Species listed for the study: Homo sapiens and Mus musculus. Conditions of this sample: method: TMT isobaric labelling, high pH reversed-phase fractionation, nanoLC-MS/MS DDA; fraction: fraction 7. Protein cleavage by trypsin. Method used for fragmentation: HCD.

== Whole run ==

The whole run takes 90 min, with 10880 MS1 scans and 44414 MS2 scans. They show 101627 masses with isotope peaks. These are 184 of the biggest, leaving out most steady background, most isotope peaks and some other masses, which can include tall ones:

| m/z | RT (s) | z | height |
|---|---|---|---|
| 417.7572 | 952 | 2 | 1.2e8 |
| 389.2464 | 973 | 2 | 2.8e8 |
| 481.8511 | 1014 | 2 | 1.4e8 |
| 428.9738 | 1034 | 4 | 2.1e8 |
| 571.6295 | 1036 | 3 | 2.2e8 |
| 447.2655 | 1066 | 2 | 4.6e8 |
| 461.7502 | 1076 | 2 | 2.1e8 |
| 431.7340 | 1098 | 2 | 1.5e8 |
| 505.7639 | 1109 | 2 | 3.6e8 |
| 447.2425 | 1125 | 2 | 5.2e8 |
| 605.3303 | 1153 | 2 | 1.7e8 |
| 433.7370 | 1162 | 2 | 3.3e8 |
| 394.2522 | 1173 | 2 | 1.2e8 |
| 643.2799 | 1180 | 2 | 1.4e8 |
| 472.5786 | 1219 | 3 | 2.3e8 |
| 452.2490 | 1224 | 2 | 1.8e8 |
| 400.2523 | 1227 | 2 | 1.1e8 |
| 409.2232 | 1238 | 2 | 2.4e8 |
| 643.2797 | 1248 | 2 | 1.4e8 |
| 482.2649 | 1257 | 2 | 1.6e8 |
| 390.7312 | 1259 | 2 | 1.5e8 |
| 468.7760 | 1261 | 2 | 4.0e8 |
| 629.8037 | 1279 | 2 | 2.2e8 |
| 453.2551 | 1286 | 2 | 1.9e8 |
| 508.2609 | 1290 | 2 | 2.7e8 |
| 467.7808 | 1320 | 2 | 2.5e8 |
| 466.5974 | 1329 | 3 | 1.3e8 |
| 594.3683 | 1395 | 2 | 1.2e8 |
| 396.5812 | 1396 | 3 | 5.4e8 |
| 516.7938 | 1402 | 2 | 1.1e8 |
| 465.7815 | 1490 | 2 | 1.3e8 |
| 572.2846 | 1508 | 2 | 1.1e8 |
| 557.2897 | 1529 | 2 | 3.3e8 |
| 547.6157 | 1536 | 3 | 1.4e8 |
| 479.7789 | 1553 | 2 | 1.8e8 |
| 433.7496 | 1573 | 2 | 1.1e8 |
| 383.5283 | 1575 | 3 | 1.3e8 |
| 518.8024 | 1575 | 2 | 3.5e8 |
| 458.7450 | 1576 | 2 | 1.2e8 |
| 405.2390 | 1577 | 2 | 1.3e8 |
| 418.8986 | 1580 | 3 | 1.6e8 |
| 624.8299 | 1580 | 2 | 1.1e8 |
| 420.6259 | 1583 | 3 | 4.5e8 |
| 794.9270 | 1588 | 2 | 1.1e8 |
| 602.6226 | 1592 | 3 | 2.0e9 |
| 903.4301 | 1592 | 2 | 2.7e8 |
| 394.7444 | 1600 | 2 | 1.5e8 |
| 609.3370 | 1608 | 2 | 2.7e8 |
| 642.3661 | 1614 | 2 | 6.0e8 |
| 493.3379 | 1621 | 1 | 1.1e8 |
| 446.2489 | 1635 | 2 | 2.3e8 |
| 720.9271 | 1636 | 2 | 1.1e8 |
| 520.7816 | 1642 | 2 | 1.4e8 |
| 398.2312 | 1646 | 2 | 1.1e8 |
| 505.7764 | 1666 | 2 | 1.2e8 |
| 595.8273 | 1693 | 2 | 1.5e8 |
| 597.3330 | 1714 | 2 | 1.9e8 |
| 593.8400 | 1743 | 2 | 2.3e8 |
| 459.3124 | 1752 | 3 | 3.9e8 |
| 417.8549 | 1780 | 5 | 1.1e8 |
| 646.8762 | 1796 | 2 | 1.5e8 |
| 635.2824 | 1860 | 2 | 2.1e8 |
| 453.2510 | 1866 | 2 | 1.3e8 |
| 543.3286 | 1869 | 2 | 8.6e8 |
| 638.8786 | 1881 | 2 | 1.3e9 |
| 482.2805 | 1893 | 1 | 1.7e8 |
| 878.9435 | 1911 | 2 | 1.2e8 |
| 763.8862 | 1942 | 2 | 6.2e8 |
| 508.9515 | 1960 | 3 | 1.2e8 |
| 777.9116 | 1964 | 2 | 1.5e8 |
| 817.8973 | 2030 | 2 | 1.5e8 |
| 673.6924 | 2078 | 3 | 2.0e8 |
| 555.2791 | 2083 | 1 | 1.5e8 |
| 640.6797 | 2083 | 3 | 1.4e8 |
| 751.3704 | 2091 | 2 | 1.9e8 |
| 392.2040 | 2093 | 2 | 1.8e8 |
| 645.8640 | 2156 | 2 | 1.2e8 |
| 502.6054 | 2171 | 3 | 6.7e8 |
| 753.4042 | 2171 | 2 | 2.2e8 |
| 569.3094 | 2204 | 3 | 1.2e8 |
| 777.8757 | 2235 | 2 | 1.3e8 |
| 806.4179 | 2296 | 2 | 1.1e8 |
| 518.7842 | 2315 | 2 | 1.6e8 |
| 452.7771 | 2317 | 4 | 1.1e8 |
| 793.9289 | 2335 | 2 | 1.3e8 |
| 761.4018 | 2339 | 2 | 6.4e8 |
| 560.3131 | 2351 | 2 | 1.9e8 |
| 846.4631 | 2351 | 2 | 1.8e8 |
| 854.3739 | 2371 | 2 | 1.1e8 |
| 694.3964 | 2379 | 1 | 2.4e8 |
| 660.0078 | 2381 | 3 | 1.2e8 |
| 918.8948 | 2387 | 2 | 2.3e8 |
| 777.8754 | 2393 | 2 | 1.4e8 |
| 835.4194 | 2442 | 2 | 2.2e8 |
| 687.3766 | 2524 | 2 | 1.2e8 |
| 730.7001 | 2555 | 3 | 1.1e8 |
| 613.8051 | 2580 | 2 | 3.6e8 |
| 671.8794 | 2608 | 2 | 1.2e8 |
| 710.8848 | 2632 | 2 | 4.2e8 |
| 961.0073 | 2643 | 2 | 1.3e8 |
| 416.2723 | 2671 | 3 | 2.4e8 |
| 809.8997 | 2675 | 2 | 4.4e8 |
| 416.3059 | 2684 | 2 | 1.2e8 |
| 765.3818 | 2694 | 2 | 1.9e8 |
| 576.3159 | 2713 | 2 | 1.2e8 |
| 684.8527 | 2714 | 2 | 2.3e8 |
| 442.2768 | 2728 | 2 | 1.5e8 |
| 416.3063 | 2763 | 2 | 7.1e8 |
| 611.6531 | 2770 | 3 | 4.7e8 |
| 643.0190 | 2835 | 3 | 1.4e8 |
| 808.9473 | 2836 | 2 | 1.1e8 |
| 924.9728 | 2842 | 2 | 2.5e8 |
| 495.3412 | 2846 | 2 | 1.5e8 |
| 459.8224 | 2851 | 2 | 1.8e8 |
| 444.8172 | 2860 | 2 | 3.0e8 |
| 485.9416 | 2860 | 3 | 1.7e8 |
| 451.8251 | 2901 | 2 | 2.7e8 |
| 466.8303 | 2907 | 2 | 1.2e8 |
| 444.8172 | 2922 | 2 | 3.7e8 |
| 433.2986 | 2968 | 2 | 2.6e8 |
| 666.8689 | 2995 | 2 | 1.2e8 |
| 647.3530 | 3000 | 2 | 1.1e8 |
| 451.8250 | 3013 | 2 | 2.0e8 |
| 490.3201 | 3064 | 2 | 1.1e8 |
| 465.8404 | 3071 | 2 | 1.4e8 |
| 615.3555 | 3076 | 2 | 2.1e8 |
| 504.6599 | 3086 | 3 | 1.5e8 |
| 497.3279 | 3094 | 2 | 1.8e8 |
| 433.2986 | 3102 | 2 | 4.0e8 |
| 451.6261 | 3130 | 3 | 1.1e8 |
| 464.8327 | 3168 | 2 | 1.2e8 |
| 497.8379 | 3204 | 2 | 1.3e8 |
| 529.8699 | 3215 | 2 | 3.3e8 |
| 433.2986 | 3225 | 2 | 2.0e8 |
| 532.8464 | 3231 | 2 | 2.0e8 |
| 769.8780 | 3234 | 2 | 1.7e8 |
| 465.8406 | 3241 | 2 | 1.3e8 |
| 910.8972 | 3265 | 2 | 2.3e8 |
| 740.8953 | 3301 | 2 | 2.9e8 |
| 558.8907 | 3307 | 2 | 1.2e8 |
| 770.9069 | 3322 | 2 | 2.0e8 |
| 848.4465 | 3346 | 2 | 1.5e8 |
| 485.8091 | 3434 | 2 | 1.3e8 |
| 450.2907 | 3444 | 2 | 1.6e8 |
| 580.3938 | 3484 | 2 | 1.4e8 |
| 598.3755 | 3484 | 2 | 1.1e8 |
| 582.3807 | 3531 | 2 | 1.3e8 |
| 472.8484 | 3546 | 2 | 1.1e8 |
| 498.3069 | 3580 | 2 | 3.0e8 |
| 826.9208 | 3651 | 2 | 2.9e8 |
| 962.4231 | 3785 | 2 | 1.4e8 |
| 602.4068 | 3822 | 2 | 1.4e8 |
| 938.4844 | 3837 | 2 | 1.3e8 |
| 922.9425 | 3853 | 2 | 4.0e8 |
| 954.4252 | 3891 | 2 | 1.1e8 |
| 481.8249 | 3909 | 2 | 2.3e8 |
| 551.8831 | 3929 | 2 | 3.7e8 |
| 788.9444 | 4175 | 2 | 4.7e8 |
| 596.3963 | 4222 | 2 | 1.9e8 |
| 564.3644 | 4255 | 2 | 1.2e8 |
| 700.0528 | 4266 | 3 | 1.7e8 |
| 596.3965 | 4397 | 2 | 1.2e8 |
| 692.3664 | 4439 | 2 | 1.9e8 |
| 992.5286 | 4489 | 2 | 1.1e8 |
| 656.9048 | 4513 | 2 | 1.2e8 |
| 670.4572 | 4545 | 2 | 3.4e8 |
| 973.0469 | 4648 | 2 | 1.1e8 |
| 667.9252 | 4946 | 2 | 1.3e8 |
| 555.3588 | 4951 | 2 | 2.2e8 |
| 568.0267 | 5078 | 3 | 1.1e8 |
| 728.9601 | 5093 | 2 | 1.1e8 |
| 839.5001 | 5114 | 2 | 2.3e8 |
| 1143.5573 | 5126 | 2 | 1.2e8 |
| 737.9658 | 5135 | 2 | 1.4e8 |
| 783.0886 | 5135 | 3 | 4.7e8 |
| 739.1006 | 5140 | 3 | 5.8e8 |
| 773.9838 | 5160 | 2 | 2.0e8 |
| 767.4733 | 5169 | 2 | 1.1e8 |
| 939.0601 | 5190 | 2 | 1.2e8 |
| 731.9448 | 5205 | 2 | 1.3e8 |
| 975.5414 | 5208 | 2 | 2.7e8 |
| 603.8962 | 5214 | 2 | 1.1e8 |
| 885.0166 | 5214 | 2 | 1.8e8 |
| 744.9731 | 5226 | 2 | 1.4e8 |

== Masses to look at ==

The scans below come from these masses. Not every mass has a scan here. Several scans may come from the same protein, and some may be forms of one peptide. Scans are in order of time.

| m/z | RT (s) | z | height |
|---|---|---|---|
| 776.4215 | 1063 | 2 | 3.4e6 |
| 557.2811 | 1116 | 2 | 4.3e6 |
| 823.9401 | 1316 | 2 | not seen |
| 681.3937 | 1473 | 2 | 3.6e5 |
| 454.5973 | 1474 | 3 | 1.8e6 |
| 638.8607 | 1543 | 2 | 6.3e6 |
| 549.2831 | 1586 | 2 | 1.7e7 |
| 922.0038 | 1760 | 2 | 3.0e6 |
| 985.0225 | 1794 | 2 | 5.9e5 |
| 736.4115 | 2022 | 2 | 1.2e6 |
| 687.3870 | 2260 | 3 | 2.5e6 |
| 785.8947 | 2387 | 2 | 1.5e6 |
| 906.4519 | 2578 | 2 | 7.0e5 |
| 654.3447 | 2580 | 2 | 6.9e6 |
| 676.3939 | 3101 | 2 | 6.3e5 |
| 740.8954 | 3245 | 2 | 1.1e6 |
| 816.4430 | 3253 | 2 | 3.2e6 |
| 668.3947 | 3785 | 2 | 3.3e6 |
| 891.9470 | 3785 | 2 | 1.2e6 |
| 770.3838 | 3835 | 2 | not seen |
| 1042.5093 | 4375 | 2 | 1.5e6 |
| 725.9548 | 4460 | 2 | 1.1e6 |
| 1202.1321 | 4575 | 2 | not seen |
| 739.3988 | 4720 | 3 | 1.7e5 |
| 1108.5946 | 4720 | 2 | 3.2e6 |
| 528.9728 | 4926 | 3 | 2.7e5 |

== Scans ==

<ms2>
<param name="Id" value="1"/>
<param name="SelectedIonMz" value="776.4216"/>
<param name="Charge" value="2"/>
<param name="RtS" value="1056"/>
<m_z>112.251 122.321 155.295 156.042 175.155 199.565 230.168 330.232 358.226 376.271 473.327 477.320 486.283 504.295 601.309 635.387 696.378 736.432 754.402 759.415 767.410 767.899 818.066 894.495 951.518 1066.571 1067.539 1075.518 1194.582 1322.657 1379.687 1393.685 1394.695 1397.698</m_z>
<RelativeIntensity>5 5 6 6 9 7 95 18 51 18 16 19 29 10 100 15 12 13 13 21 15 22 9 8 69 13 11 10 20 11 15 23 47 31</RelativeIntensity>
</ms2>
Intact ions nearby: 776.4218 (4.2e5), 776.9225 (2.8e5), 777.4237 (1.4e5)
Assignments: 376.271 y1 +K(+229.16); 477.320 y2 +T; 635.387 y4 +GT; 736.432 y5 +T; 894.495 y7 +GT; 951.518 y8 +G; 358.226 b1 +(+229.16)-Q; 486.283 b2 +Q; 601.309 b3 +D; 1075.518 b9; 330.232 a1; 767.410 precursor-H2O^2; 767.899 precursor-NH3^2; 230.168 cleaved tag
Suggested sequence: (+229.16)-QQDGGTTGTTK(+229.16)
Reliability: 99%
Source protein: Set1/Ash2 histone methyltransferase complex subunit ASH2 (Ash2l, Q91X20)

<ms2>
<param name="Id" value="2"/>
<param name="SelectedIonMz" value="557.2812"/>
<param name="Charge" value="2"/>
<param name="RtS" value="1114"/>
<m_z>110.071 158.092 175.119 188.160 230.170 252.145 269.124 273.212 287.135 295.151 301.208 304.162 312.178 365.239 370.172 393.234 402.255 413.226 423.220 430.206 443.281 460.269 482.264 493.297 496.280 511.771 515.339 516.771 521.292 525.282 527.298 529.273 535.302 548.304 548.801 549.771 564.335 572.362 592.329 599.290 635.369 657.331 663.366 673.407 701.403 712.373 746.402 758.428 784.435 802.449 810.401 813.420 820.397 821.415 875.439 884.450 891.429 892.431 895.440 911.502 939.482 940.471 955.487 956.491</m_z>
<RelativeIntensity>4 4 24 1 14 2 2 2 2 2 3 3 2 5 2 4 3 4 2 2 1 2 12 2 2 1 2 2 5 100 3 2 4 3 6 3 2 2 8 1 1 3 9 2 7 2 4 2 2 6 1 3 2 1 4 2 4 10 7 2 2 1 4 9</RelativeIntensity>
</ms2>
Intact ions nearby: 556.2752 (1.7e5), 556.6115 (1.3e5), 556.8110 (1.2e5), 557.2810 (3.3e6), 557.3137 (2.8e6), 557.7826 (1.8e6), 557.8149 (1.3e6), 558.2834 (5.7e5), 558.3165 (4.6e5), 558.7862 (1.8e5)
Assignments: 175.119 y1 +R; 304.162 y2 +E; 393.234 b1 +(+229.16)-Y; 521.292 b2 +Q; 592.329 b3 +A; 663.366 b4 +A; 810.401 b5 +M(+15.99); 158.092 y1-NH3; 287.135 y2-NH3; 529.273 y5-CH4SO; 657.331 y6-CH4SO; 746.402 b5-CH4SO; 365.239 a1; 493.297 a2; 564.335 a3; 635.369 a4; 525.282 precursor-CH4SO^2; 230.170 cleaved tag
Suggested sequence: (+229.16)-YQAAM(+15.99)ER
Reliability: 99%
Source protein: Prostaglandin reductase-3 (Ptgr3, Q8BGC4)

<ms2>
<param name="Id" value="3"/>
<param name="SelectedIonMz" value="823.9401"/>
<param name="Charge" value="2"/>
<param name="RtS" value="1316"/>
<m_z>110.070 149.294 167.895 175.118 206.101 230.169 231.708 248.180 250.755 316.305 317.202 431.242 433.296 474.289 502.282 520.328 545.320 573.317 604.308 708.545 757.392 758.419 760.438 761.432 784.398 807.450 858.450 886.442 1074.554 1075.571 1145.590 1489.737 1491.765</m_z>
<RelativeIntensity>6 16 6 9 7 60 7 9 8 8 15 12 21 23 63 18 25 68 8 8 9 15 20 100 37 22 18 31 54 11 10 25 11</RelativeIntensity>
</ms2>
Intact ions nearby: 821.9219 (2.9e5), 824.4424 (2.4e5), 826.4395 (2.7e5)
Assignments: 433.296 y2 +GK(+229.16); 520.328 y3 +S; 761.432 y6 +PGS; 1074.554 y9 +PSE; 1145.590 y10 +A; 317.202 b1 +(+229.16)-S; 431.242 b3 +GG; 502.282 b4 +A; 573.317 b5 +A; 757.392 b7 +PS; 886.442 b8 +E; 545.320 a5; 858.450 a8; 230.169 cleaved tag
Suggested sequence: (+229.16)-SGGAAPSEPGSSGK(+229.16)
Reliability: 99%
Source protein: Synaptotagmin-7 (Syt7, A0A498WGM0)

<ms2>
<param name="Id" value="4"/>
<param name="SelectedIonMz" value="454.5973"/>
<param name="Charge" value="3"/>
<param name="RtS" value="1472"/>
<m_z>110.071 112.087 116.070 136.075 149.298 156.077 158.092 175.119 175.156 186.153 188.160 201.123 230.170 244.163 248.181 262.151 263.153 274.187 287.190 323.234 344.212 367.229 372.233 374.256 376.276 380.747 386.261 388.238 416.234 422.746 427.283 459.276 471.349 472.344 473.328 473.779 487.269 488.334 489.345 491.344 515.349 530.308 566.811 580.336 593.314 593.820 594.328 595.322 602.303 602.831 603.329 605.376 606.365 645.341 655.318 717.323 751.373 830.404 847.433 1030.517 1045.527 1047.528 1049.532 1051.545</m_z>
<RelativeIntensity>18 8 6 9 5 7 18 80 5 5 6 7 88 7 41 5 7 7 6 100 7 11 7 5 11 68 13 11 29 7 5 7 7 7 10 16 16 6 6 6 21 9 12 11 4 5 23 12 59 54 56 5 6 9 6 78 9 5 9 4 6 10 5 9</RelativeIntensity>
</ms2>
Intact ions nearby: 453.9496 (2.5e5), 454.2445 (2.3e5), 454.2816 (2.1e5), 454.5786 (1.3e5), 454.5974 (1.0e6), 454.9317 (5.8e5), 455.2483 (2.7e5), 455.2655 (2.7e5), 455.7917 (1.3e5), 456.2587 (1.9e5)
Assignments: 175.119 y1 +R; 323.234 y3^2 +LK(+229.16); 380.747 y4^2 +D; 473.779 y6^2 +AD; 287.190 b1 +(+229.16)-G; 416.234 b2 +E; 487.269 b3 +A; 602.303 b4 +D; 717.323 b5 +D; 830.404 b6 +L; 158.092 y1-NH3; 515.349 y2-NH3; 372.233 y4-NH3^2; 388.238 a2; 459.276 a3; 471.349 internal LK(+229.16); 112.087 Imm-R-NH3; 230.170 cleaved tag
Suggested sequence: (+229.16)-GEADDLK(+229.16)R
Reliability: 99%
Source protein: Nidogen-2 (Nid2, O88322)

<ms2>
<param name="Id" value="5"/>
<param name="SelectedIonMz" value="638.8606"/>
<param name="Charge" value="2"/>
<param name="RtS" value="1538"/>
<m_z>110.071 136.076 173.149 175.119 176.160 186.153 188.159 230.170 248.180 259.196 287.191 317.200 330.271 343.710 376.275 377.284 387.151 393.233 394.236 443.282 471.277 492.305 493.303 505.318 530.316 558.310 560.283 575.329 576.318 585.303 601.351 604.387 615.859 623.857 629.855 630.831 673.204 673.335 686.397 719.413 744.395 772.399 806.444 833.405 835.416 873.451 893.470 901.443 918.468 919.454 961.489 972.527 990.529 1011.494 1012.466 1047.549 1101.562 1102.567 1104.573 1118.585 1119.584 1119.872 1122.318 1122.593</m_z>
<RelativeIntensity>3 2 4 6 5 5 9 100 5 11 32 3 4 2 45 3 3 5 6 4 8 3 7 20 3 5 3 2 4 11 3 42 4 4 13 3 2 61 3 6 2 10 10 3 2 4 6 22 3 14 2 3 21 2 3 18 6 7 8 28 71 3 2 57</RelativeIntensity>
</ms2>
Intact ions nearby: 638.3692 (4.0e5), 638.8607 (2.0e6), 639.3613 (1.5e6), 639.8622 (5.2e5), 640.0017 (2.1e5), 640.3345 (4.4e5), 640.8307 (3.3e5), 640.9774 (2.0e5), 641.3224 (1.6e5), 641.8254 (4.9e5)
Assignments: 376.275 y1 +K(+229.16); 505.318 y2 +E; 604.387 y3 +V; 719.413 y4 +D; 806.444 y5 +S; 893.470 y6 +S; 990.529 y7 +P; 287.191 b1 +(+229.16)-G; 471.277 b3 +PS; 558.310 b4 +S; 673.335 b5 +D; 772.399 b6 +V; 901.443 b7 +E; 972.527 y7-H2O; 259.196 a1; 443.282 a3; 530.316 a4; 873.451 a7; 629.855 precursor-H2O^2; 387.151 internal PSSD; 230.170 cleaved tag
Suggested sequence: (+229.16)-GPSSDVEK(+229.16)
Reliability: 99%
Source protein: Vigilin (Hdlbp, Q8VDJ3)

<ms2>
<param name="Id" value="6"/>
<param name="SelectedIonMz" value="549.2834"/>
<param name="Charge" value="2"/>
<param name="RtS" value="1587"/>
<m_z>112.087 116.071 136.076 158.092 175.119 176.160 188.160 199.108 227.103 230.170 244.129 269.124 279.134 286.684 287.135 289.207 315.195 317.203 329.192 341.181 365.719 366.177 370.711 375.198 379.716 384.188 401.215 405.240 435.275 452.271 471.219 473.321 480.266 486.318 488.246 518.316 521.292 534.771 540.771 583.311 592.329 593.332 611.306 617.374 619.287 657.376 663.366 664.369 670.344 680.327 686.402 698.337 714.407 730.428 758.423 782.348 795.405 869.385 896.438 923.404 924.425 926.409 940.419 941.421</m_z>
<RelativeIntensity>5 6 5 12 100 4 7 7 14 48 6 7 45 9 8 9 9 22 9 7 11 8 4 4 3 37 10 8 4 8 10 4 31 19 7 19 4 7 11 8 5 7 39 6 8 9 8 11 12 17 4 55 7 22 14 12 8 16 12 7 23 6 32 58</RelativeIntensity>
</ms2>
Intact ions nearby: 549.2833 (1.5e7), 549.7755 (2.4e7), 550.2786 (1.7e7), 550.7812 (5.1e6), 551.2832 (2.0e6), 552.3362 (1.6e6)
Relative to scan 2, the neutral mass is about 16.00 Da lighter. Shared peaks include scan 2's b2, b3, b4 and y1.
Assignments: 175.119 y1 +R; 521.292 b2 +(+229.16)-YQ; 592.329 b3 +A; 663.366 b4 +A; 158.092 y1-NH3; 287.135 y2-NH3; 540.771 precursor-NH3^2; 112.087 Imm-R-NH3; 136.076 Imm-Y; 230.170 cleaved tag
Suggested sequence: (+229.16)-YQAAMER
Reliability: 95%
Source protein: Prostaglandin reductase-3 (Ptgr3, Q8BGC4)

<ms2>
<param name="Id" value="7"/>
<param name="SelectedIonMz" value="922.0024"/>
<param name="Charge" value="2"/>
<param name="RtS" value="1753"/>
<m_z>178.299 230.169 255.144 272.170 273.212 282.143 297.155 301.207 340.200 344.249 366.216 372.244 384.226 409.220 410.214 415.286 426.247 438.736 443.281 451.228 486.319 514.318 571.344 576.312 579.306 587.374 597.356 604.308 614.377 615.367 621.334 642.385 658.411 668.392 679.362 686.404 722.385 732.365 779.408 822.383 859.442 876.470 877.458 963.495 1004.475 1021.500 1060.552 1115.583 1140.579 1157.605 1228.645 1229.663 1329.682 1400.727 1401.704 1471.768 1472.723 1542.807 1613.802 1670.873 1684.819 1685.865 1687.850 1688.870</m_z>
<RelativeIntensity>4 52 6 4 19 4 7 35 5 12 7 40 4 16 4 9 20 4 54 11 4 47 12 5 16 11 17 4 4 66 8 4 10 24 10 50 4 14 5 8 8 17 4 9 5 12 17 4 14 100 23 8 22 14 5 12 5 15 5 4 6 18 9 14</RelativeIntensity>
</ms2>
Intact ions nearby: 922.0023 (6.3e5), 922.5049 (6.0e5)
Assignments: 272.170 y2 +PR; 426.247 y4 +PG; 722.385 y7 +PAQ; 779.408 y8 +G; 876.470 y9 +P; 438.736 y9^2; 963.495 y10 +S; 1060.552 y11 +P; 1157.605 y12 +P; 579.306 y12^2; 1228.645 y13 +A; 1329.682 y14 +T; 1400.727 y15 +A; 1471.768 y16 +A; 1542.807 y17 +A; 301.207 b1 +(+229.16)-A; 372.244 b2 +A; 443.281 b3 +A; 514.318 b4 +A; 615.367 b5 +T; 686.404 b6 +A; 255.144 y2-NH3; 409.220 y4-NH3; 859.442 y9-NH3; 1140.579 y12-NH3; 597.356 b5-H2O; 668.392 b6-H2O; 273.212 a1; 344.249 a2; 415.286 a3; 587.374 a5; 658.411 a6; 282.143 internal PPS; 297.155 internal PAQ; 451.228 internal PGPAQ; 230.169 cleaved tag
Suggested sequence: (+229.16)-AAAATAPPSPGPAQPGPR
Reliability: 99%
Source protein: Sterile alpha motif domain-containing protein 1 (Samd1, D3YXK1)

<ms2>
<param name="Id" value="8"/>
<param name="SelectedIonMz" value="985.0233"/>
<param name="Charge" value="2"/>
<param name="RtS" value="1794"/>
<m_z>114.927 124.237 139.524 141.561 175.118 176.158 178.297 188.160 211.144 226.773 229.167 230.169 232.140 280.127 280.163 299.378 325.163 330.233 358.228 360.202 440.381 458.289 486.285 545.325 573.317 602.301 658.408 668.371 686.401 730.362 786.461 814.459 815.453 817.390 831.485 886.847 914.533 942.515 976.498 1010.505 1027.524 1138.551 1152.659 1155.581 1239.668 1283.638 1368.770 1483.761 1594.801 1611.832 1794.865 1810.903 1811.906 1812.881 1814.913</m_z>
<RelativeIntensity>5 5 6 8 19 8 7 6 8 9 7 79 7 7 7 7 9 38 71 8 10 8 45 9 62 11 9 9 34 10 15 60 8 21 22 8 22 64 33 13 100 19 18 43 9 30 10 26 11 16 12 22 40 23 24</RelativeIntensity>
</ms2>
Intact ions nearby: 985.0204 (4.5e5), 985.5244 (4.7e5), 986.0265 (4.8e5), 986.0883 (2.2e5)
Assignments: 175.118 y1 +R; 232.140 y2 +G; 360.202 y3 +Q; 602.301 y5 +NQ; 730.362 y6 +Q; 817.390 y7 +S; 1027.524 y9 +PL; 1155.581 y10 +Q; 1283.638 y11 +Q; 1483.761 y13 +SL; 1611.832 y14 +Q; 358.228 b1 +(+229.16)-Q; 486.285 b2 +Q; 573.317 b3 +S; 686.401 b4 +L; 814.459 b5 +Q; 942.515 b6 +Q; 1152.659 b8 +PL; 1010.505 y9-NH3; 1138.551 y10-NH3; 1594.801 y14-NH3; 330.233 a1; 458.289 a2; 545.325 a3; 658.408 a4; 786.461 a5; 976.498 precursor-NH3^2; 211.144 internal PL; 230.169 cleaved tag
Suggested sequence: (+229.16)-QQSLQQPLSQNQQGR
Reliability: 99%
Source protein: Synaptotagmin-7 (Syt7, A0A498WGM0)

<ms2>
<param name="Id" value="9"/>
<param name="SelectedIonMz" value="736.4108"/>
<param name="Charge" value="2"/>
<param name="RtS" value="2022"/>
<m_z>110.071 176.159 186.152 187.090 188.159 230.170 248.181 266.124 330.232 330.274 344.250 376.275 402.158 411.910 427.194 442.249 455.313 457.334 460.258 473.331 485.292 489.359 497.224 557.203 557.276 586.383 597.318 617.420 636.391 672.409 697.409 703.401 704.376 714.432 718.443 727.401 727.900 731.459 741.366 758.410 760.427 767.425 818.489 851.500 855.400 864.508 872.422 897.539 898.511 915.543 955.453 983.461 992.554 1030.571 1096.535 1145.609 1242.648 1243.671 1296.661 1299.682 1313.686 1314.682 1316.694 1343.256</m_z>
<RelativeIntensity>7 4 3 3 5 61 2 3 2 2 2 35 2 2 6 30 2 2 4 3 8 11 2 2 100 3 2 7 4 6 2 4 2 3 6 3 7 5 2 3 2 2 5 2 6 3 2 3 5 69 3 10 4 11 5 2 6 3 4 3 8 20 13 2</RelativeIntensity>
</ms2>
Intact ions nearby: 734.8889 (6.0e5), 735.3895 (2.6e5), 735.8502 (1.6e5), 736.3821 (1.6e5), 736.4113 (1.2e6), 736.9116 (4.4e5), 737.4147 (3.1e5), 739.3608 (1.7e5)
Assignments: 376.275 y1 +K(+229.16); 489.359 y2 +I; 617.420 y3 +Q; 731.459 y4 +N; 818.489 y5 +S; 915.543 y6 +P; 1030.571 y7 +D; 442.249 b2 +(+229.16)-PD; 557.276 b3 +D; 741.366 b5 +PS; 855.400 b6 +N; 983.461 b7 +Q; 714.432 y4-NH3; 897.539 y6-H2O; 898.511 y6-NH3; 727.401 precursor-H2O^2; 727.900 precursor-NH3^2; 427.194 internal PSNQ; 230.170 cleaved tag
Suggested sequence: (+229.16)-PDDPSNQIK(+229.16)
Reliability: 99%
Source protein: Vigilin (Hdlbp, Q8VDJ3)

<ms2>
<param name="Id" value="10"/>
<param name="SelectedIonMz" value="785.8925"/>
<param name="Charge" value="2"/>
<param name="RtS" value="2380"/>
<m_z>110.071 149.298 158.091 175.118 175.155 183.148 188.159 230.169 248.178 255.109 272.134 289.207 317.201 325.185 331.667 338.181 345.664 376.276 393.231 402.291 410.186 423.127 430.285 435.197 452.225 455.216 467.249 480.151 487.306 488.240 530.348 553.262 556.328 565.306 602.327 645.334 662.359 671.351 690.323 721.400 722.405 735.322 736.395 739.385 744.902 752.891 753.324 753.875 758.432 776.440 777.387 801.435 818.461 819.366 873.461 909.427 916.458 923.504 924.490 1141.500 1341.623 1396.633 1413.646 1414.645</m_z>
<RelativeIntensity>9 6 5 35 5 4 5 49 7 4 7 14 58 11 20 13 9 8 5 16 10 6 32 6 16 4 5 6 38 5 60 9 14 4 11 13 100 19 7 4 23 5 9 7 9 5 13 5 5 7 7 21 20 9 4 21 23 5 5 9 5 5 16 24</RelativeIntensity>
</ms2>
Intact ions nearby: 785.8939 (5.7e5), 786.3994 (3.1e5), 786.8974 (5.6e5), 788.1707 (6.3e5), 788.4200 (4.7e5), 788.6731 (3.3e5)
Assignments: 175.118 y1 +R; 338.181 y2 +Y; 452.225 y3 +N; 565.306 y4 +I; 662.359 y5 +P; 818.461 y6 +R; 467.249 y7^2 +D; 1141.500 y9 +GC(+47.98); 317.201 b1 +(+229.16)-S; 430.285 b2 +I; 487.306 b3 +G; 753.324 b5 +C(+47.98)D; 909.427 b6 +R; 455.216 b6^2; 158.091 y1-NH3; 435.197 y3-NH3; 645.334 y5-NH3; 801.435 y6-NH3; 916.458 y7-NH3; 735.322 b5-H2O; 690.323 b10-NH3^2; 289.207 a1; 402.291 a2; 777.387 precursor-NH3^2; 272.134 internal DR; 325.185 internal PIN; 423.127 internal C(+47.98)DR; 480.151 internal GC(+47.98)DR; 230.169 cleaved tag
Suggested sequence: (+229.16)-SIGC(+47.98)DRPINYR
Reliability: 90%
Source protein: Prostaglandin reductase-3 (Ptgr3, Q8BGC4)

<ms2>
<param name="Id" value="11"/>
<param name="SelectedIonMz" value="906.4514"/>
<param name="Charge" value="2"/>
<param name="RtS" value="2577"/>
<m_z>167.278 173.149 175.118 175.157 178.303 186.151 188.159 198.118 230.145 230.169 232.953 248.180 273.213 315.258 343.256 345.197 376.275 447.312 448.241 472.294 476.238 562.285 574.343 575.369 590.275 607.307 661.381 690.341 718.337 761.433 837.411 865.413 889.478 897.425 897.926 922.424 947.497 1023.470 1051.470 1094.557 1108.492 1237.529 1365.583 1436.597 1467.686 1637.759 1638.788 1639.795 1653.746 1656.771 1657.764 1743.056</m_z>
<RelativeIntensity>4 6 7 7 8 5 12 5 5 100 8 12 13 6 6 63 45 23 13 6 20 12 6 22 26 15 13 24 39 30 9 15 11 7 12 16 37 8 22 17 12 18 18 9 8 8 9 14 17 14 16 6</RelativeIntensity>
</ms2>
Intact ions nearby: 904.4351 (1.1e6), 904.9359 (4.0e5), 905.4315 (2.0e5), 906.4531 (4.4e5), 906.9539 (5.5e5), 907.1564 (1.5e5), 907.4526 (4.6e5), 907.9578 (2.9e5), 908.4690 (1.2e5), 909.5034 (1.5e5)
Assignments: 376.275 y1 +K(+229.16); 447.312 y2 +A; 575.369 y3 +Q; 761.433 y5 +GE; 947.497 y7 +GE; 1094.557 y8 +F; 345.197 b1 +(+229.16)-D; 476.238 b2 +M; 590.275 b3 +N; 718.337 b4 +Q; 865.413 b5 +F; 922.424 b6 +G; 1051.470 b7 +E; 1108.492 b8 +G; 1237.529 b9 +E; 1365.583 b10 +Q; 448.241 a2; 562.285 a3; 690.341 a4; 837.411 a5; 1023.470 a7; 897.926 precursor-NH3^2; 230.169 cleaved tag
Suggested sequence: (+229.16)-DMNQFGEGEQAK(+229.16)
Reliability: 99%
Source protein: Vigilin (Hdlbp, Q8VDJ3)

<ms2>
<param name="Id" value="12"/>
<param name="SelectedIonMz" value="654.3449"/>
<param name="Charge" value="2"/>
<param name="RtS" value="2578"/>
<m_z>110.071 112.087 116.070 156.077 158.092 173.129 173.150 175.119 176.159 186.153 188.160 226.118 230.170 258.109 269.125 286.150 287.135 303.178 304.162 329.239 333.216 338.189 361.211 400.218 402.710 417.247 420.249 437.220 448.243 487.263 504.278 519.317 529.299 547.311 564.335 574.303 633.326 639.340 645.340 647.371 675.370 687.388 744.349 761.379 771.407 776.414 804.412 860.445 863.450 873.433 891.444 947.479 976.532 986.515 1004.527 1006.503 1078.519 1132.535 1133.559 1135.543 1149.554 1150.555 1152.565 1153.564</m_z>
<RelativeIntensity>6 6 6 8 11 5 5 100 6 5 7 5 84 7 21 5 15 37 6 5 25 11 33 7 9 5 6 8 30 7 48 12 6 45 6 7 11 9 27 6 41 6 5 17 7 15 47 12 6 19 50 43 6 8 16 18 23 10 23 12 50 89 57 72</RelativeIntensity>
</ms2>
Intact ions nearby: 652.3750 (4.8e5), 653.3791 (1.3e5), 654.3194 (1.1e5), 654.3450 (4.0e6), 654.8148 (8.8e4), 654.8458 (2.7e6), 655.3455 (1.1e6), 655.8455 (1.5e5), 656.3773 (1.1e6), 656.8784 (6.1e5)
Assignments: 175.119 y1 +R; 304.162 y2 +E; 417.247 y3 +L; 504.278 y4 +S; 633.326 y5 +E; 761.379 y6 +Q; 860.445 y7 +V; 947.479 y8 +S; 361.211 b1 +(+229.16)-M; 448.243 b2 +S; 547.311 b3 +V; 675.370 b4 +Q; 804.412 b5 +E; 891.444 b6 +S; 1004.527 b7 +L; 158.092 y1-NH3; 286.150 y2-H2O; 287.135 y2-NH3; 400.218 y3-NH3; 744.349 y6-NH3; 529.299 b3-H2O; 873.433 b6-H2O; 986.515 b7-H2O; 333.216 a1; 420.249 a2; 519.317 a3; 647.371 a4; 776.414 a5; 863.450 a6; 976.532 a7; 645.340 precursor-H2O^2; 258.109 internal QE; 112.087 Imm-R-NH3; 230.170 cleaved tag
Suggested sequence: (+229.16)-MSVQESLER
Reliability: 99%
Source protein: Glutamate dehydrogenase 1, mitochondrial (Glud1, P26443)

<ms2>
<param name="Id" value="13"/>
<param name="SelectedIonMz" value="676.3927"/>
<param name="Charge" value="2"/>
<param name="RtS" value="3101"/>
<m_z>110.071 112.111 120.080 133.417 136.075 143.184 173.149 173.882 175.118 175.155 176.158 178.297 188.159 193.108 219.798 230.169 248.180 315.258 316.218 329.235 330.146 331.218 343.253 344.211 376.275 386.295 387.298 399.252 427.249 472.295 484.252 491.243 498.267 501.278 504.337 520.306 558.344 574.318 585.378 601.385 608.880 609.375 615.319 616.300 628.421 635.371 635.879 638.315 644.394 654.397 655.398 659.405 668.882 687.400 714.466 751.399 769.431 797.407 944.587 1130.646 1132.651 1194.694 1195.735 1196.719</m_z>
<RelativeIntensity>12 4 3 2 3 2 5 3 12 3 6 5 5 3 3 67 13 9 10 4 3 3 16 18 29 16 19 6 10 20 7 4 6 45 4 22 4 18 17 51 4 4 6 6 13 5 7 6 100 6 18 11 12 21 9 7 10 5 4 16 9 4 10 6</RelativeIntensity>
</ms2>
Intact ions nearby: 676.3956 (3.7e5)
Assignments: 376.275 y1 +K(+229.16); 504.337 y2 +Q; 601.385 y3 +P; 714.466 y4 +L; 344.211 b1 +(+229.16)-N; 491.243 b2 +M(+15.99); 638.315 b3 +F; 751.399 b4 +L; 427.249 b2-CH4SO; 574.318 b3-CH4SO; 687.400 b4-CH4SO; 316.218 a1; 644.394 precursor-CH4SO^2; 120.080 Imm-F; 230.169 cleaved tag
Suggested sequence: (+229.16)-NM(+15.99)FLPQK(+229.16)
Reliability: 99%
Source protein: Cullin-5 (Cul5, Q9D5V5)

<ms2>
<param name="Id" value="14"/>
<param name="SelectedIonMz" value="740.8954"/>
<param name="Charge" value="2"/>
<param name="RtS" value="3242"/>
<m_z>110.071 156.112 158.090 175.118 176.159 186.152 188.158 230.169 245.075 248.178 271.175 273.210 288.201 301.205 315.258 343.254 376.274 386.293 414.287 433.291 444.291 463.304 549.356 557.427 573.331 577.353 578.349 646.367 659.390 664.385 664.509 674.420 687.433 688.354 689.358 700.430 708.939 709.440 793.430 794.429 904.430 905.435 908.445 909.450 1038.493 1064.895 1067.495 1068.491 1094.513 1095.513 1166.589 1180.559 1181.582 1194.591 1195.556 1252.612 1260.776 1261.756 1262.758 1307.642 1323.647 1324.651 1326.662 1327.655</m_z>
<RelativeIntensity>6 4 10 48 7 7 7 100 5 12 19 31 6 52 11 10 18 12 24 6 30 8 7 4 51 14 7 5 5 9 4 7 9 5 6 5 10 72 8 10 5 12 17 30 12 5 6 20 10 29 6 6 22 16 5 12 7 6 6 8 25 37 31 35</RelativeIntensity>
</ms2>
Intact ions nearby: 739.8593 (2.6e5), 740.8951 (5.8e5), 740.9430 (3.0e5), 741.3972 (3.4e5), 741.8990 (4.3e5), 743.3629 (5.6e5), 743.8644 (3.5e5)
Assignments: 175.118 y1 +R; 288.201 y2 +L; 444.291 y4 +GV; 573.331 y5 +E; 688.354 y6 +D; 904.430 y8 +SE; 1067.495 y9 +Y; 1180.559 y10 +L; 301.205 b1 +(+229.16)-A; 414.287 b2 +L; 577.353 b3 +Y; 664.385 b4 +S; 793.430 b5 +E; 908.445 b6 +D; 1094.513 b8 +EG; 158.090 y1-NH3; 271.175 y2-NH3; 646.367 b4-H2O; 273.210 a1; 386.293 a2; 549.356 a3; 230.169 cleaved tag
Suggested sequence: (+229.16)-ALYSEDEGVLR
Reliability: 99%
Source protein: Nidogen-2 (Nid2, O88322)

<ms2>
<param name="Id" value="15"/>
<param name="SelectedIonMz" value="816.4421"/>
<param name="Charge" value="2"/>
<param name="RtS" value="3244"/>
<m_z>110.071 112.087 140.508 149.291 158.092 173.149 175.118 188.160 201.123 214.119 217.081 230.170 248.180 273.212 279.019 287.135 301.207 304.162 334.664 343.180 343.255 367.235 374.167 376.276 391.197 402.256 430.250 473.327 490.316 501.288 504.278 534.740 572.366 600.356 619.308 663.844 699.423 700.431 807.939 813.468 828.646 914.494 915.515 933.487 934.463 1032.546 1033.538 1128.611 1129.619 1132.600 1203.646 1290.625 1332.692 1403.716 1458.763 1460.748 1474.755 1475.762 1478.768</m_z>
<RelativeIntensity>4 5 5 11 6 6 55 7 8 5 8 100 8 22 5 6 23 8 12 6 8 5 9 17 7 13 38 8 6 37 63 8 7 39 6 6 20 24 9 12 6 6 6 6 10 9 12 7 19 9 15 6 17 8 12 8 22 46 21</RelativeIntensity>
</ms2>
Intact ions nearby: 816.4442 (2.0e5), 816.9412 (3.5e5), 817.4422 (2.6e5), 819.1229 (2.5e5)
Assignments: 175.118 y1 +R; 304.162 y2 +E; 391.197 y3 +S; 504.278 y4 +I; 619.308 y5 +D; 301.207 b1 +(+229.16)-A; 430.250 b2 +E; 501.288 b3 +A; 600.356 b4 +V; 699.423 b5 +V; 813.468 b6 +N; 1128.611 b9 +TVD; 158.092 y1-NH3; 287.135 y2-NH3; 374.167 y3-NH3; 273.212 a1; 402.256 a2; 807.939 precursor-NH3^2; 201.123 internal TV; 214.119 internal VN; 217.081 internal SE; 112.087 Imm-R-NH3; 230.170 cleaved tag
Suggested sequence: (+229.16)-AEAVVNTVDISER
Reliability: 99%
Source protein: pre-rRNA 2'-O-ribose RNA methyltransferase FTSJ3 (Ftsj3, Q9DBE9)

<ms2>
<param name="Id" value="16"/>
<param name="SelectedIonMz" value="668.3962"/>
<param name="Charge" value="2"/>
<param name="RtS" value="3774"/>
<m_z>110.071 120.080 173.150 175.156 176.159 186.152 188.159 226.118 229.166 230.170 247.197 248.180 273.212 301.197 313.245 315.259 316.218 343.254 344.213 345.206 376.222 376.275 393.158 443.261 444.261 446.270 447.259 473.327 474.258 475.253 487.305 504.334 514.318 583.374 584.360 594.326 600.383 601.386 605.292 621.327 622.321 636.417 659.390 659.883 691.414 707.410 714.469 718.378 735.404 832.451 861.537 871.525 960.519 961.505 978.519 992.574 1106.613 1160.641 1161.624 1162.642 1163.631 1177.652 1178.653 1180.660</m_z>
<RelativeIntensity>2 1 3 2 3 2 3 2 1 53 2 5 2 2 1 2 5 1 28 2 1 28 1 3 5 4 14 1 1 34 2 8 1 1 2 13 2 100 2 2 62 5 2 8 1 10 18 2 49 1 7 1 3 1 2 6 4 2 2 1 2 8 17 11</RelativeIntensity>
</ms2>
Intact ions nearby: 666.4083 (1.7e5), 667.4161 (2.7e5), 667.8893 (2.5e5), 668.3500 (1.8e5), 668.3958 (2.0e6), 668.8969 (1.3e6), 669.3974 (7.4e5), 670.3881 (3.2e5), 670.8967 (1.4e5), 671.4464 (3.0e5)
Compared with scan 13, the neutral mass is about 15.99 Da lighter. Recurring here: scan 13's b1, y1, y2, y3 and y4. Moved by the same mass: that scan's b2 to 475.253, b3 to 622.321, b4 to 735.404.
Assignments: 376.275 y1 +K(+229.16); 504.334 y2 +Q; 601.386 y3 +P; 714.469 y4 +L; 861.537 y5 +F; 992.574 y6 +M; 344.213 b1 +(+229.16)-N; 475.253 b2 +M; 622.321 b3 +F; 735.404 b4 +L; 832.451 b5 +P; 960.519 b6 +Q; 487.305 y2-NH3; 583.374 y3-H2O; 584.360 y3-NH3; 605.292 b3-NH3; 718.378 b4-NH3; 316.218 a1; 447.259 a2; 594.326 a3; 707.410 a4; 659.390 precursor-H2O^2; 659.883 precursor-NH3^2; 226.118 internal PQ; 120.080 Imm-F; 230.170 cleaved tag
Suggested sequence: (+229.16)-NMFLPQK(+229.16)
Reliability: 99%
Source protein: Cullin-5 (Cul5, Q9D5V5)

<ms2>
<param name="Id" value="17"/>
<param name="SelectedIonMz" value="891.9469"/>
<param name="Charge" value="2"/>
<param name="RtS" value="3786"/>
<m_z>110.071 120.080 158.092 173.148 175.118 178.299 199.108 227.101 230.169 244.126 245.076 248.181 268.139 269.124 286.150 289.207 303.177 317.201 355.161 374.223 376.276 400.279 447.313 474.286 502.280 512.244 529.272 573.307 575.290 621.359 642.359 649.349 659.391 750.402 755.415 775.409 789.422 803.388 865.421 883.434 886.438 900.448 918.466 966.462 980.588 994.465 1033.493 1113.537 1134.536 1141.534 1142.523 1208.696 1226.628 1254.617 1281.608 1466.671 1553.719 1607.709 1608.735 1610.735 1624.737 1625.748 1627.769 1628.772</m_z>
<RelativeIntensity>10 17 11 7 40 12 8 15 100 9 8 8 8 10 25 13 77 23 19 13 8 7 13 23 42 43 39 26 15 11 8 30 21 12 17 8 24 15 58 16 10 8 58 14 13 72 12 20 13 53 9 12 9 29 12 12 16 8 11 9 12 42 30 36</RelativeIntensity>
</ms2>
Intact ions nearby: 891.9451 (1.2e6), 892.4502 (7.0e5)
Assignments: 175.118 y1 +R; 303.177 y2 +Q; 529.272 y4 +PE; 642.359 y5 +L; 789.422 y6 +F; 918.466 y7 +E; 1033.493 y8 +D; 1134.536 y9 +T; 1281.608 y10 +F; 317.201 b1 +(+229.16)-S; 374.223 b2 +G; 502.280 b3 +Q; 649.349 b4 +F; 750.402 b5 +T; 865.421 b6 +D; 994.465 b7 +E; 1141.534 b8 +F; 1254.617 b9 +L; 158.092 y1-NH3; 286.150 y2-NH3; 512.244 y4-NH3; 900.448 y7-H2O; 289.207 a1; 474.286 a3; 1113.537 a8; 1226.628 a9; 883.434 precursor-NH3^2; 199.108 internal PE-CO; 227.101 internal PE; 245.076 internal DE; 355.161 internal PEQ; 120.080 Imm-F; 230.169 cleaved tag
Suggested sequence: (+229.16)-SGQFTDEFLPEQR
Reliability: 99%
Source protein: Nidogen-2 (Nid2, O88322)

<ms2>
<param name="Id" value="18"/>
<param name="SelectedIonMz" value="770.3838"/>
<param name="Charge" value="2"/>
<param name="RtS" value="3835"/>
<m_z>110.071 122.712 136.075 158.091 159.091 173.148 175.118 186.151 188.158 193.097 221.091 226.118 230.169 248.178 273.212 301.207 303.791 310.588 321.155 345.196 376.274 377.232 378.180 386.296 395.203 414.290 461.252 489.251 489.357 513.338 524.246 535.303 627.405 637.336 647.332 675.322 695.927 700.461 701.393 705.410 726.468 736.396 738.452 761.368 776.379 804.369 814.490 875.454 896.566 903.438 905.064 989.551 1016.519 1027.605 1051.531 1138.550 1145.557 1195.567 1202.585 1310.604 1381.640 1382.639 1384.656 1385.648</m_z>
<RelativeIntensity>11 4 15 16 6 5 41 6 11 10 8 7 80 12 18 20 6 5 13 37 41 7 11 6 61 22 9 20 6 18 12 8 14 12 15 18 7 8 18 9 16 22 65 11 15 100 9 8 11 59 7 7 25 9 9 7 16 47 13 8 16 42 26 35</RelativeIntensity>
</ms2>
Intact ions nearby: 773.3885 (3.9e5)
Assignments: 175.118 y1 +R; 395.203 y3 +GY; 524.246 y4 +E; 637.336 y5 +I; 736.396 y6 +V; 1138.550 y9 +SWE; 1195.567 y10 +G; 345.196 b1 +(+229.16)-D; 489.251 b3 +GS; 675.322 b4 +W; 804.369 b5 +E; 903.438 b6 +V; 1016.519 b7 +I; 1145.557 b8 +E; 1202.585 b9 +G; 158.091 y1-NH3; 321.155 y2-NH3; 378.180 y3-NH3; 461.252 a3; 647.332 a4; 776.379 a5; 761.368 precursor-H2O^2; 193.097 internal GY-CO; 221.091 internal GY; 136.075 Imm-Y; 159.091 Imm-W; 230.169 cleaved tag
Suggested sequence: (+229.16)-DGSWEVIEGYR
Reliability: 99%
Source protein: Glutamate dehydrogenase 1, mitochondrial (Glud1, P26443) (or a close relative)

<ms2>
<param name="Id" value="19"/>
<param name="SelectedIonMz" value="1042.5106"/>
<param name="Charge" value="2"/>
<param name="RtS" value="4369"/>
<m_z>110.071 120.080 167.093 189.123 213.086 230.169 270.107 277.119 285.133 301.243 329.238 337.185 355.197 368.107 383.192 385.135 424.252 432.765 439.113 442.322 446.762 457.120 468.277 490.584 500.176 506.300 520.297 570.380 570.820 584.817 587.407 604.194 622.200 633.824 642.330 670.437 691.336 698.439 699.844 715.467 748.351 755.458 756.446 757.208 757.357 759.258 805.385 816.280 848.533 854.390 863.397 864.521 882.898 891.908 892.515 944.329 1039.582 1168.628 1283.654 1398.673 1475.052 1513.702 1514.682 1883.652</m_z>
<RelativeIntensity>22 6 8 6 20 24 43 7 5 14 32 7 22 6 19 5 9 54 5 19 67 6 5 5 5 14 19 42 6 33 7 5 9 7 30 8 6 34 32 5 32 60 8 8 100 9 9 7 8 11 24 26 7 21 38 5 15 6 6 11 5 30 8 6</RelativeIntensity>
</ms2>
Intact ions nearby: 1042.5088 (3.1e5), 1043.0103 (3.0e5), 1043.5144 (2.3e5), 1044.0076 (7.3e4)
Assignments: 189.123 y2 +LG; 329.238 b1 +(+229.16)-V; 442.322 b2 +L; 570.380 b3 +Q; 698.439 b4 +Q; 755.458 b5 +G; 892.515 b6 +H; 1039.582 b7 +F; 1168.628 b8 +E; 584.817 b8^2; 1283.654 b9 +D; 642.330 b9^2; 1398.673 b10 +D; 699.844 b10^2; 1513.702 b11 +D; 757.357 b11^2; 863.397 b13^2 +PD; 891.908 b14^2 +G; 633.824 b9-NH3^2; 691.336 b10-NH3^2; 748.351 b11-H2O^2; 854.390 b13-H2O^2; 882.898 b14-H2O^2; 301.243 a1; 864.521 a6; 213.086 internal DP; 270.107 internal PDG; 277.119 internal FE; 285.133 internal HF; 383.192 internal PDGL; 385.135 internal DPDG; 110.071 Imm-H; 120.080 Imm-F; 230.169 cleaved tag
Suggested sequence: (+229.16)-VLQQGHFEDDDPDGLLG
Reliability: 99%
Source protein: Sterile alpha motif domain-containing protein 1 (Samd1, D3YXK1)

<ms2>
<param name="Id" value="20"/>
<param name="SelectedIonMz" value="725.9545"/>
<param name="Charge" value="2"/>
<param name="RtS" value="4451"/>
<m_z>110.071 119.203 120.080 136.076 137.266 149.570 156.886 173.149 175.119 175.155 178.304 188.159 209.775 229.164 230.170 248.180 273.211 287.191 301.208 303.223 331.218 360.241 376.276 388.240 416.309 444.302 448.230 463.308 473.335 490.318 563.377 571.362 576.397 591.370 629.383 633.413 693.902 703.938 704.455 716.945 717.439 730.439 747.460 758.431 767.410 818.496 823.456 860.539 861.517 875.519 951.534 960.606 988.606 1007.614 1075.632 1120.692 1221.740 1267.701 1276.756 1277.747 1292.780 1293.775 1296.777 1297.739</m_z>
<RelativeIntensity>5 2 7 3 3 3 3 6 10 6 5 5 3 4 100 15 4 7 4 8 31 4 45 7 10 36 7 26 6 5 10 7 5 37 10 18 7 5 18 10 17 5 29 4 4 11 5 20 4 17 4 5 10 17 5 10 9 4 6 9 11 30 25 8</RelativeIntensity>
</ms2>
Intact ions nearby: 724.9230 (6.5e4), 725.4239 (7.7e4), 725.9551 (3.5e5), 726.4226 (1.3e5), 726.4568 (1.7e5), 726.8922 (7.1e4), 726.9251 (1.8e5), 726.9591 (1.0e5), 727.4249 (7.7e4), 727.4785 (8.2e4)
Assignments: 376.276 y1 +K(+229.16); 463.308 y2 +S; 576.397 y3 +I; 633.413 y4 +G; 747.460 y5 +N; 860.539 y6 +I; 1007.614 y7 +F; 1120.692 y8 +L; 331.218 b1 +(+229.16)-T; 444.302 b2 +L; 591.370 b3 +F; 704.455 b4 +I; 818.496 b5 +N; 875.519 b6 +G; 988.606 b7 +I; 1075.632 b8 +S; 303.223 a1; 416.309 a2; 563.377 a3; 960.606 a7; 716.945 precursor-H2O^2; 717.439 precursor-NH3^2; 120.080 Imm-F; 230.170 cleaved tag
Suggested sequence: (+229.16)-TLFINGISK(+229.16)
Reliability: 99%
Source protein: Mechanosensitive cation channel TMEM63B (Tmem63b, Q3TWI9)

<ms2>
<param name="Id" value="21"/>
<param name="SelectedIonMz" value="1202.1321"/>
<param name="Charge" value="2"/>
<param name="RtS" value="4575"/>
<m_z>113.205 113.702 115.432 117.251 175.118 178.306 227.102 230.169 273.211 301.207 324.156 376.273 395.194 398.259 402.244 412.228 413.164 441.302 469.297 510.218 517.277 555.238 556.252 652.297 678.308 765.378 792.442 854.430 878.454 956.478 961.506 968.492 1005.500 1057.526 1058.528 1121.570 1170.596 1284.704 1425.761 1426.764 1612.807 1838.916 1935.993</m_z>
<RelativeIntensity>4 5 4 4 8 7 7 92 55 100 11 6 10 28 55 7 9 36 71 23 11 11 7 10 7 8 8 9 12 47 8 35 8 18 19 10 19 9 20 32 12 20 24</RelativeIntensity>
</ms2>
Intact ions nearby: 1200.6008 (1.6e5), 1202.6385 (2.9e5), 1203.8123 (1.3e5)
Assignments: 175.118 y1 +R; 402.244 y4 +LGG; 517.277 y5 +D; 956.478 y9; 1057.526 y10 +T; 1170.596 y11 +L; 1425.761 y14 +AAL; 301.207 b1 +(+229.16)-A; 398.259 b2 +P; 469.297 b3 +A; 792.442 b6 +PPE; 273.211 a1; 441.302 a3; 227.102 internal PE; 324.156 internal PPE; 395.194 internal APPE; 413.164 internal PEAD; 510.218 internal PPEAD; 555.238 internal PVNED; 230.169 cleaved tag; 1058.528 y10 isotope; 1426.764 y14 isotope
Suggested sequence: (+229.16)-APAPPEADAALLTPVNEDLGGR
Reliability: 90%
Source protein: Nidogen-2 (Nid2, O88322)

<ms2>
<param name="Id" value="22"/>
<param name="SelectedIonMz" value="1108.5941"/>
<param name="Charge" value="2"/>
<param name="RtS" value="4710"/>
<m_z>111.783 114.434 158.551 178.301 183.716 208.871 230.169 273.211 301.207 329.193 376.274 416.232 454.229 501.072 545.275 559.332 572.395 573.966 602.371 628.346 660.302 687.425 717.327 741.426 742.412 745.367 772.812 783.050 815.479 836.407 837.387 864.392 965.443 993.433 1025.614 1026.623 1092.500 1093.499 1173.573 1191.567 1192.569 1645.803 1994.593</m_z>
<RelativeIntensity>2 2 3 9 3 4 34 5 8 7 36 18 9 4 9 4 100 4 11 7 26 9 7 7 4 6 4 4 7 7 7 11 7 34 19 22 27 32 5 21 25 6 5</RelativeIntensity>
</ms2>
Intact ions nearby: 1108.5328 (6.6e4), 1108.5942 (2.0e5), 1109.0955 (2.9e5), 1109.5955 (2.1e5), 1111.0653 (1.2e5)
Assignments: 376.274 y1 +K(+229.16); 572.395 y3 +PV; 687.425 y4 +D; 815.479 y5 +Q; 1025.614 y7 +PI; 301.207 b1 +(+229.16)-A; 416.232 b2 +D; 545.275 b3 +E; 660.302 b4 +D; 717.327 b5 +G; 864.392 b6 +F; 993.433 b7 +E; 1092.500 b8 +V; 1191.567 b9 +V; 741.426 y11-H2O^2; 273.211 a1; 965.443 a7; 454.229 internal PIQD; 230.169 cleaved tag; 1026.623 y7 isotope; 1093.499 b8 isotope; 1192.569 b9 isotope
Suggested sequence: (+229.16)-ADEDGFEVVPIQDPVK(+229.16)
Reliability: 99%
Source protein: pre-rRNA 2'-O-ribose RNA methyltransferase FTSJ3 (Ftsj3, Q9DBE9)

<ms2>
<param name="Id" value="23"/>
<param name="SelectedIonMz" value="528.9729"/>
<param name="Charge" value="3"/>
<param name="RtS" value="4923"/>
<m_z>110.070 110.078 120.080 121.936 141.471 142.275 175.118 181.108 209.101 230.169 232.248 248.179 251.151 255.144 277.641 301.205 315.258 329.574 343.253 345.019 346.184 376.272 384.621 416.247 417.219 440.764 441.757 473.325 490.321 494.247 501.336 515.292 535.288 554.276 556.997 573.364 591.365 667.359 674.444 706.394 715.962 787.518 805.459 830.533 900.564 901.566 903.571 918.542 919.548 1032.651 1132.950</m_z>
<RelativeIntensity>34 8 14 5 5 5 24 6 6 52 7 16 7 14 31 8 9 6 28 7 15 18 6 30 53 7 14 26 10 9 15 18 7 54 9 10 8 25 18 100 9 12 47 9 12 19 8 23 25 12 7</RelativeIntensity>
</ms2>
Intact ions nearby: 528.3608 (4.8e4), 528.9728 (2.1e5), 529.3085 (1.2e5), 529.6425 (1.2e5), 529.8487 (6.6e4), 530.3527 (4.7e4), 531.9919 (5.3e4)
Assignments: 175.118 y1 +R; 346.184 y3 +GN; 417.219 y4 +A; 554.276 y5 +H; 277.641 y5^2; 667.359 y6 +L; 343.253 b1 +(+229.16)-L; 490.321 b2 +F; 591.365 b3 +T; 706.394 b4 +D; 805.459 b5 +V; 918.542 b6 +L; 573.364 b3-H2O; 315.258 a1; 181.108 internal HA-CO; 209.101 internal HA; 110.070 Imm-H; 120.080 Imm-F; 230.169 cleaved tag; 919.548 b6 isotope
Suggested sequence: (+229.16)-LFTDVLLHAGNR
Reliability: 99%
Source protein: Ectoderm-neural cortex protein 1 (Enc1, O35709)

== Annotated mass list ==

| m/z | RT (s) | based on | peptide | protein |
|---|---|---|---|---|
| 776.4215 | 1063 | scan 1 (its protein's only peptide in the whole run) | (+229.16)-QQDGGTTGTTK(+229.16) | Ash2l (rests on one peptide) |
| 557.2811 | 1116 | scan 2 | (+229.16)-YQAAM(+15.99)ER | Ptgr3 |
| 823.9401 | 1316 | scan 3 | (+229.16)-SGGAAPSEPGSSGK(+229.16) | Syt7 |
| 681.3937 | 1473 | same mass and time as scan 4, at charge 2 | (+229.16)-GEADDLK(+229.16)R | Nid2 |
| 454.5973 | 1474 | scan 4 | (+229.16)-GEADDLK(+229.16)R | Nid2 |
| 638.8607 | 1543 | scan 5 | (+229.16)-GPSSDVEK(+229.16) | Hdlbp |
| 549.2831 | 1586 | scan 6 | (+229.16)-YQAAMER | Ptgr3 |
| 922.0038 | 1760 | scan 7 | (+229.16)-AAAATAPPSPGPAQPGPR | Samd1 |
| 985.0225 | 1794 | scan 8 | (+229.16)-QQSLQQPLSQNQQGR | Syt7 |
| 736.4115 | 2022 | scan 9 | (+229.16)-PDDPSNQIK(+229.16) | Hdlbp |
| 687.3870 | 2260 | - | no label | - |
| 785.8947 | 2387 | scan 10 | (+229.16)-SIGC(+47.98)DRPINYR | Ptgr3 |
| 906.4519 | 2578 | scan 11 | (+229.16)-DMNQFGEGEQAK(+229.16) | Hdlbp |
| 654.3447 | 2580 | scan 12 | (+229.16)-MSVQESLER | Glud1 |
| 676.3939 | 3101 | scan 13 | (+229.16)-NM(+15.99)FLPQK(+229.16) | Cul5 |
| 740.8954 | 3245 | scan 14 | (+229.16)-ALYSEDEGVLR | Nid2 |
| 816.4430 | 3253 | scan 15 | (+229.16)-AEAVVNTVDISER | Ftsj3 |
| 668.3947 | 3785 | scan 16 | (+229.16)-NMFLPQK(+229.16) | Cul5 |
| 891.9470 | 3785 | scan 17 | (+229.16)-SGQFTDEFLPEQR | Nid2 |
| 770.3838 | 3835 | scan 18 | (+229.16)-DGSWEVIEGYR | Glud1 (or a close relative) |
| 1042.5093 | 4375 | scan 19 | (+229.16)-VLQQGHFEDDDPDGLLG | Samd1 |
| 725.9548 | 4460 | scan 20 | (+229.16)-TLFINGISK(+229.16) | Tmem63b |
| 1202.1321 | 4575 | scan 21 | (+229.16)-APAPPEADAALLTPVNEDLGGR | Nid2 |
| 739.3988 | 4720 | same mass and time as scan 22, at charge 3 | (+229.16)-ADEDGFEVVPIQDPVK(+229.16) | Ftsj3 |
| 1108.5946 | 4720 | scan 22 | (+229.16)-ADEDGFEVVPIQDPVK(+229.16) | Ftsj3 |
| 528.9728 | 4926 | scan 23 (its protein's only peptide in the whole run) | (+229.16)-LFTDVLLHAGNR | Enc1 (rests on one peptide) |

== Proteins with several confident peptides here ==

- Scans 2, 6 and 10: 2 peptides of Prostaglandin reductase-3 (Ptgr3, Q8BGC4). These scans cover residues 215-225 and 312-318 of its 377 residues.
- Scans 3 and 8: 2 peptides of Synaptotagmin-7 (Syt7, A0A498WGM0). These scans cover residues 157-170 and 225-239 of its 687 residues.
- Scans 4, 14, 17 and 21: 4 peptides of Nidogen-2 (Nid2, O88322). These scans cover residues 231-238, 421-442, 754-764 and 1373-1385 of its 1403 residues.
- Scans 5, 9 and 11: 3 peptides of Vigilin (Hdlbp, Q8VDJ3). These scans cover residues 91-102, 189-197 and 704-711 of its 1268 residues.
- Scans 7 and 19: 2 peptides of Sterile alpha motif domain-containing protein 1 (Samd1, D3YXK1). These scans cover residues 142-159 and 503-519 of its 519 residues.
- Scans 12 and 18: 2 peptides of Glutamate dehydrogenase 1, mitochondrial (Glud1, P26443). These scans cover residues 126-136 and 468-476 of its 558 residues. 1 of the peptides could also come from a close relative.
- Scans 15 and 22: 2 peptides of pre-rRNA 2'-O-ribose RNA methyltransferase FTSJ3 (Ftsj3, Q9DBE9). These scans cover residues 635-650 and 755-767 of its 838 residues.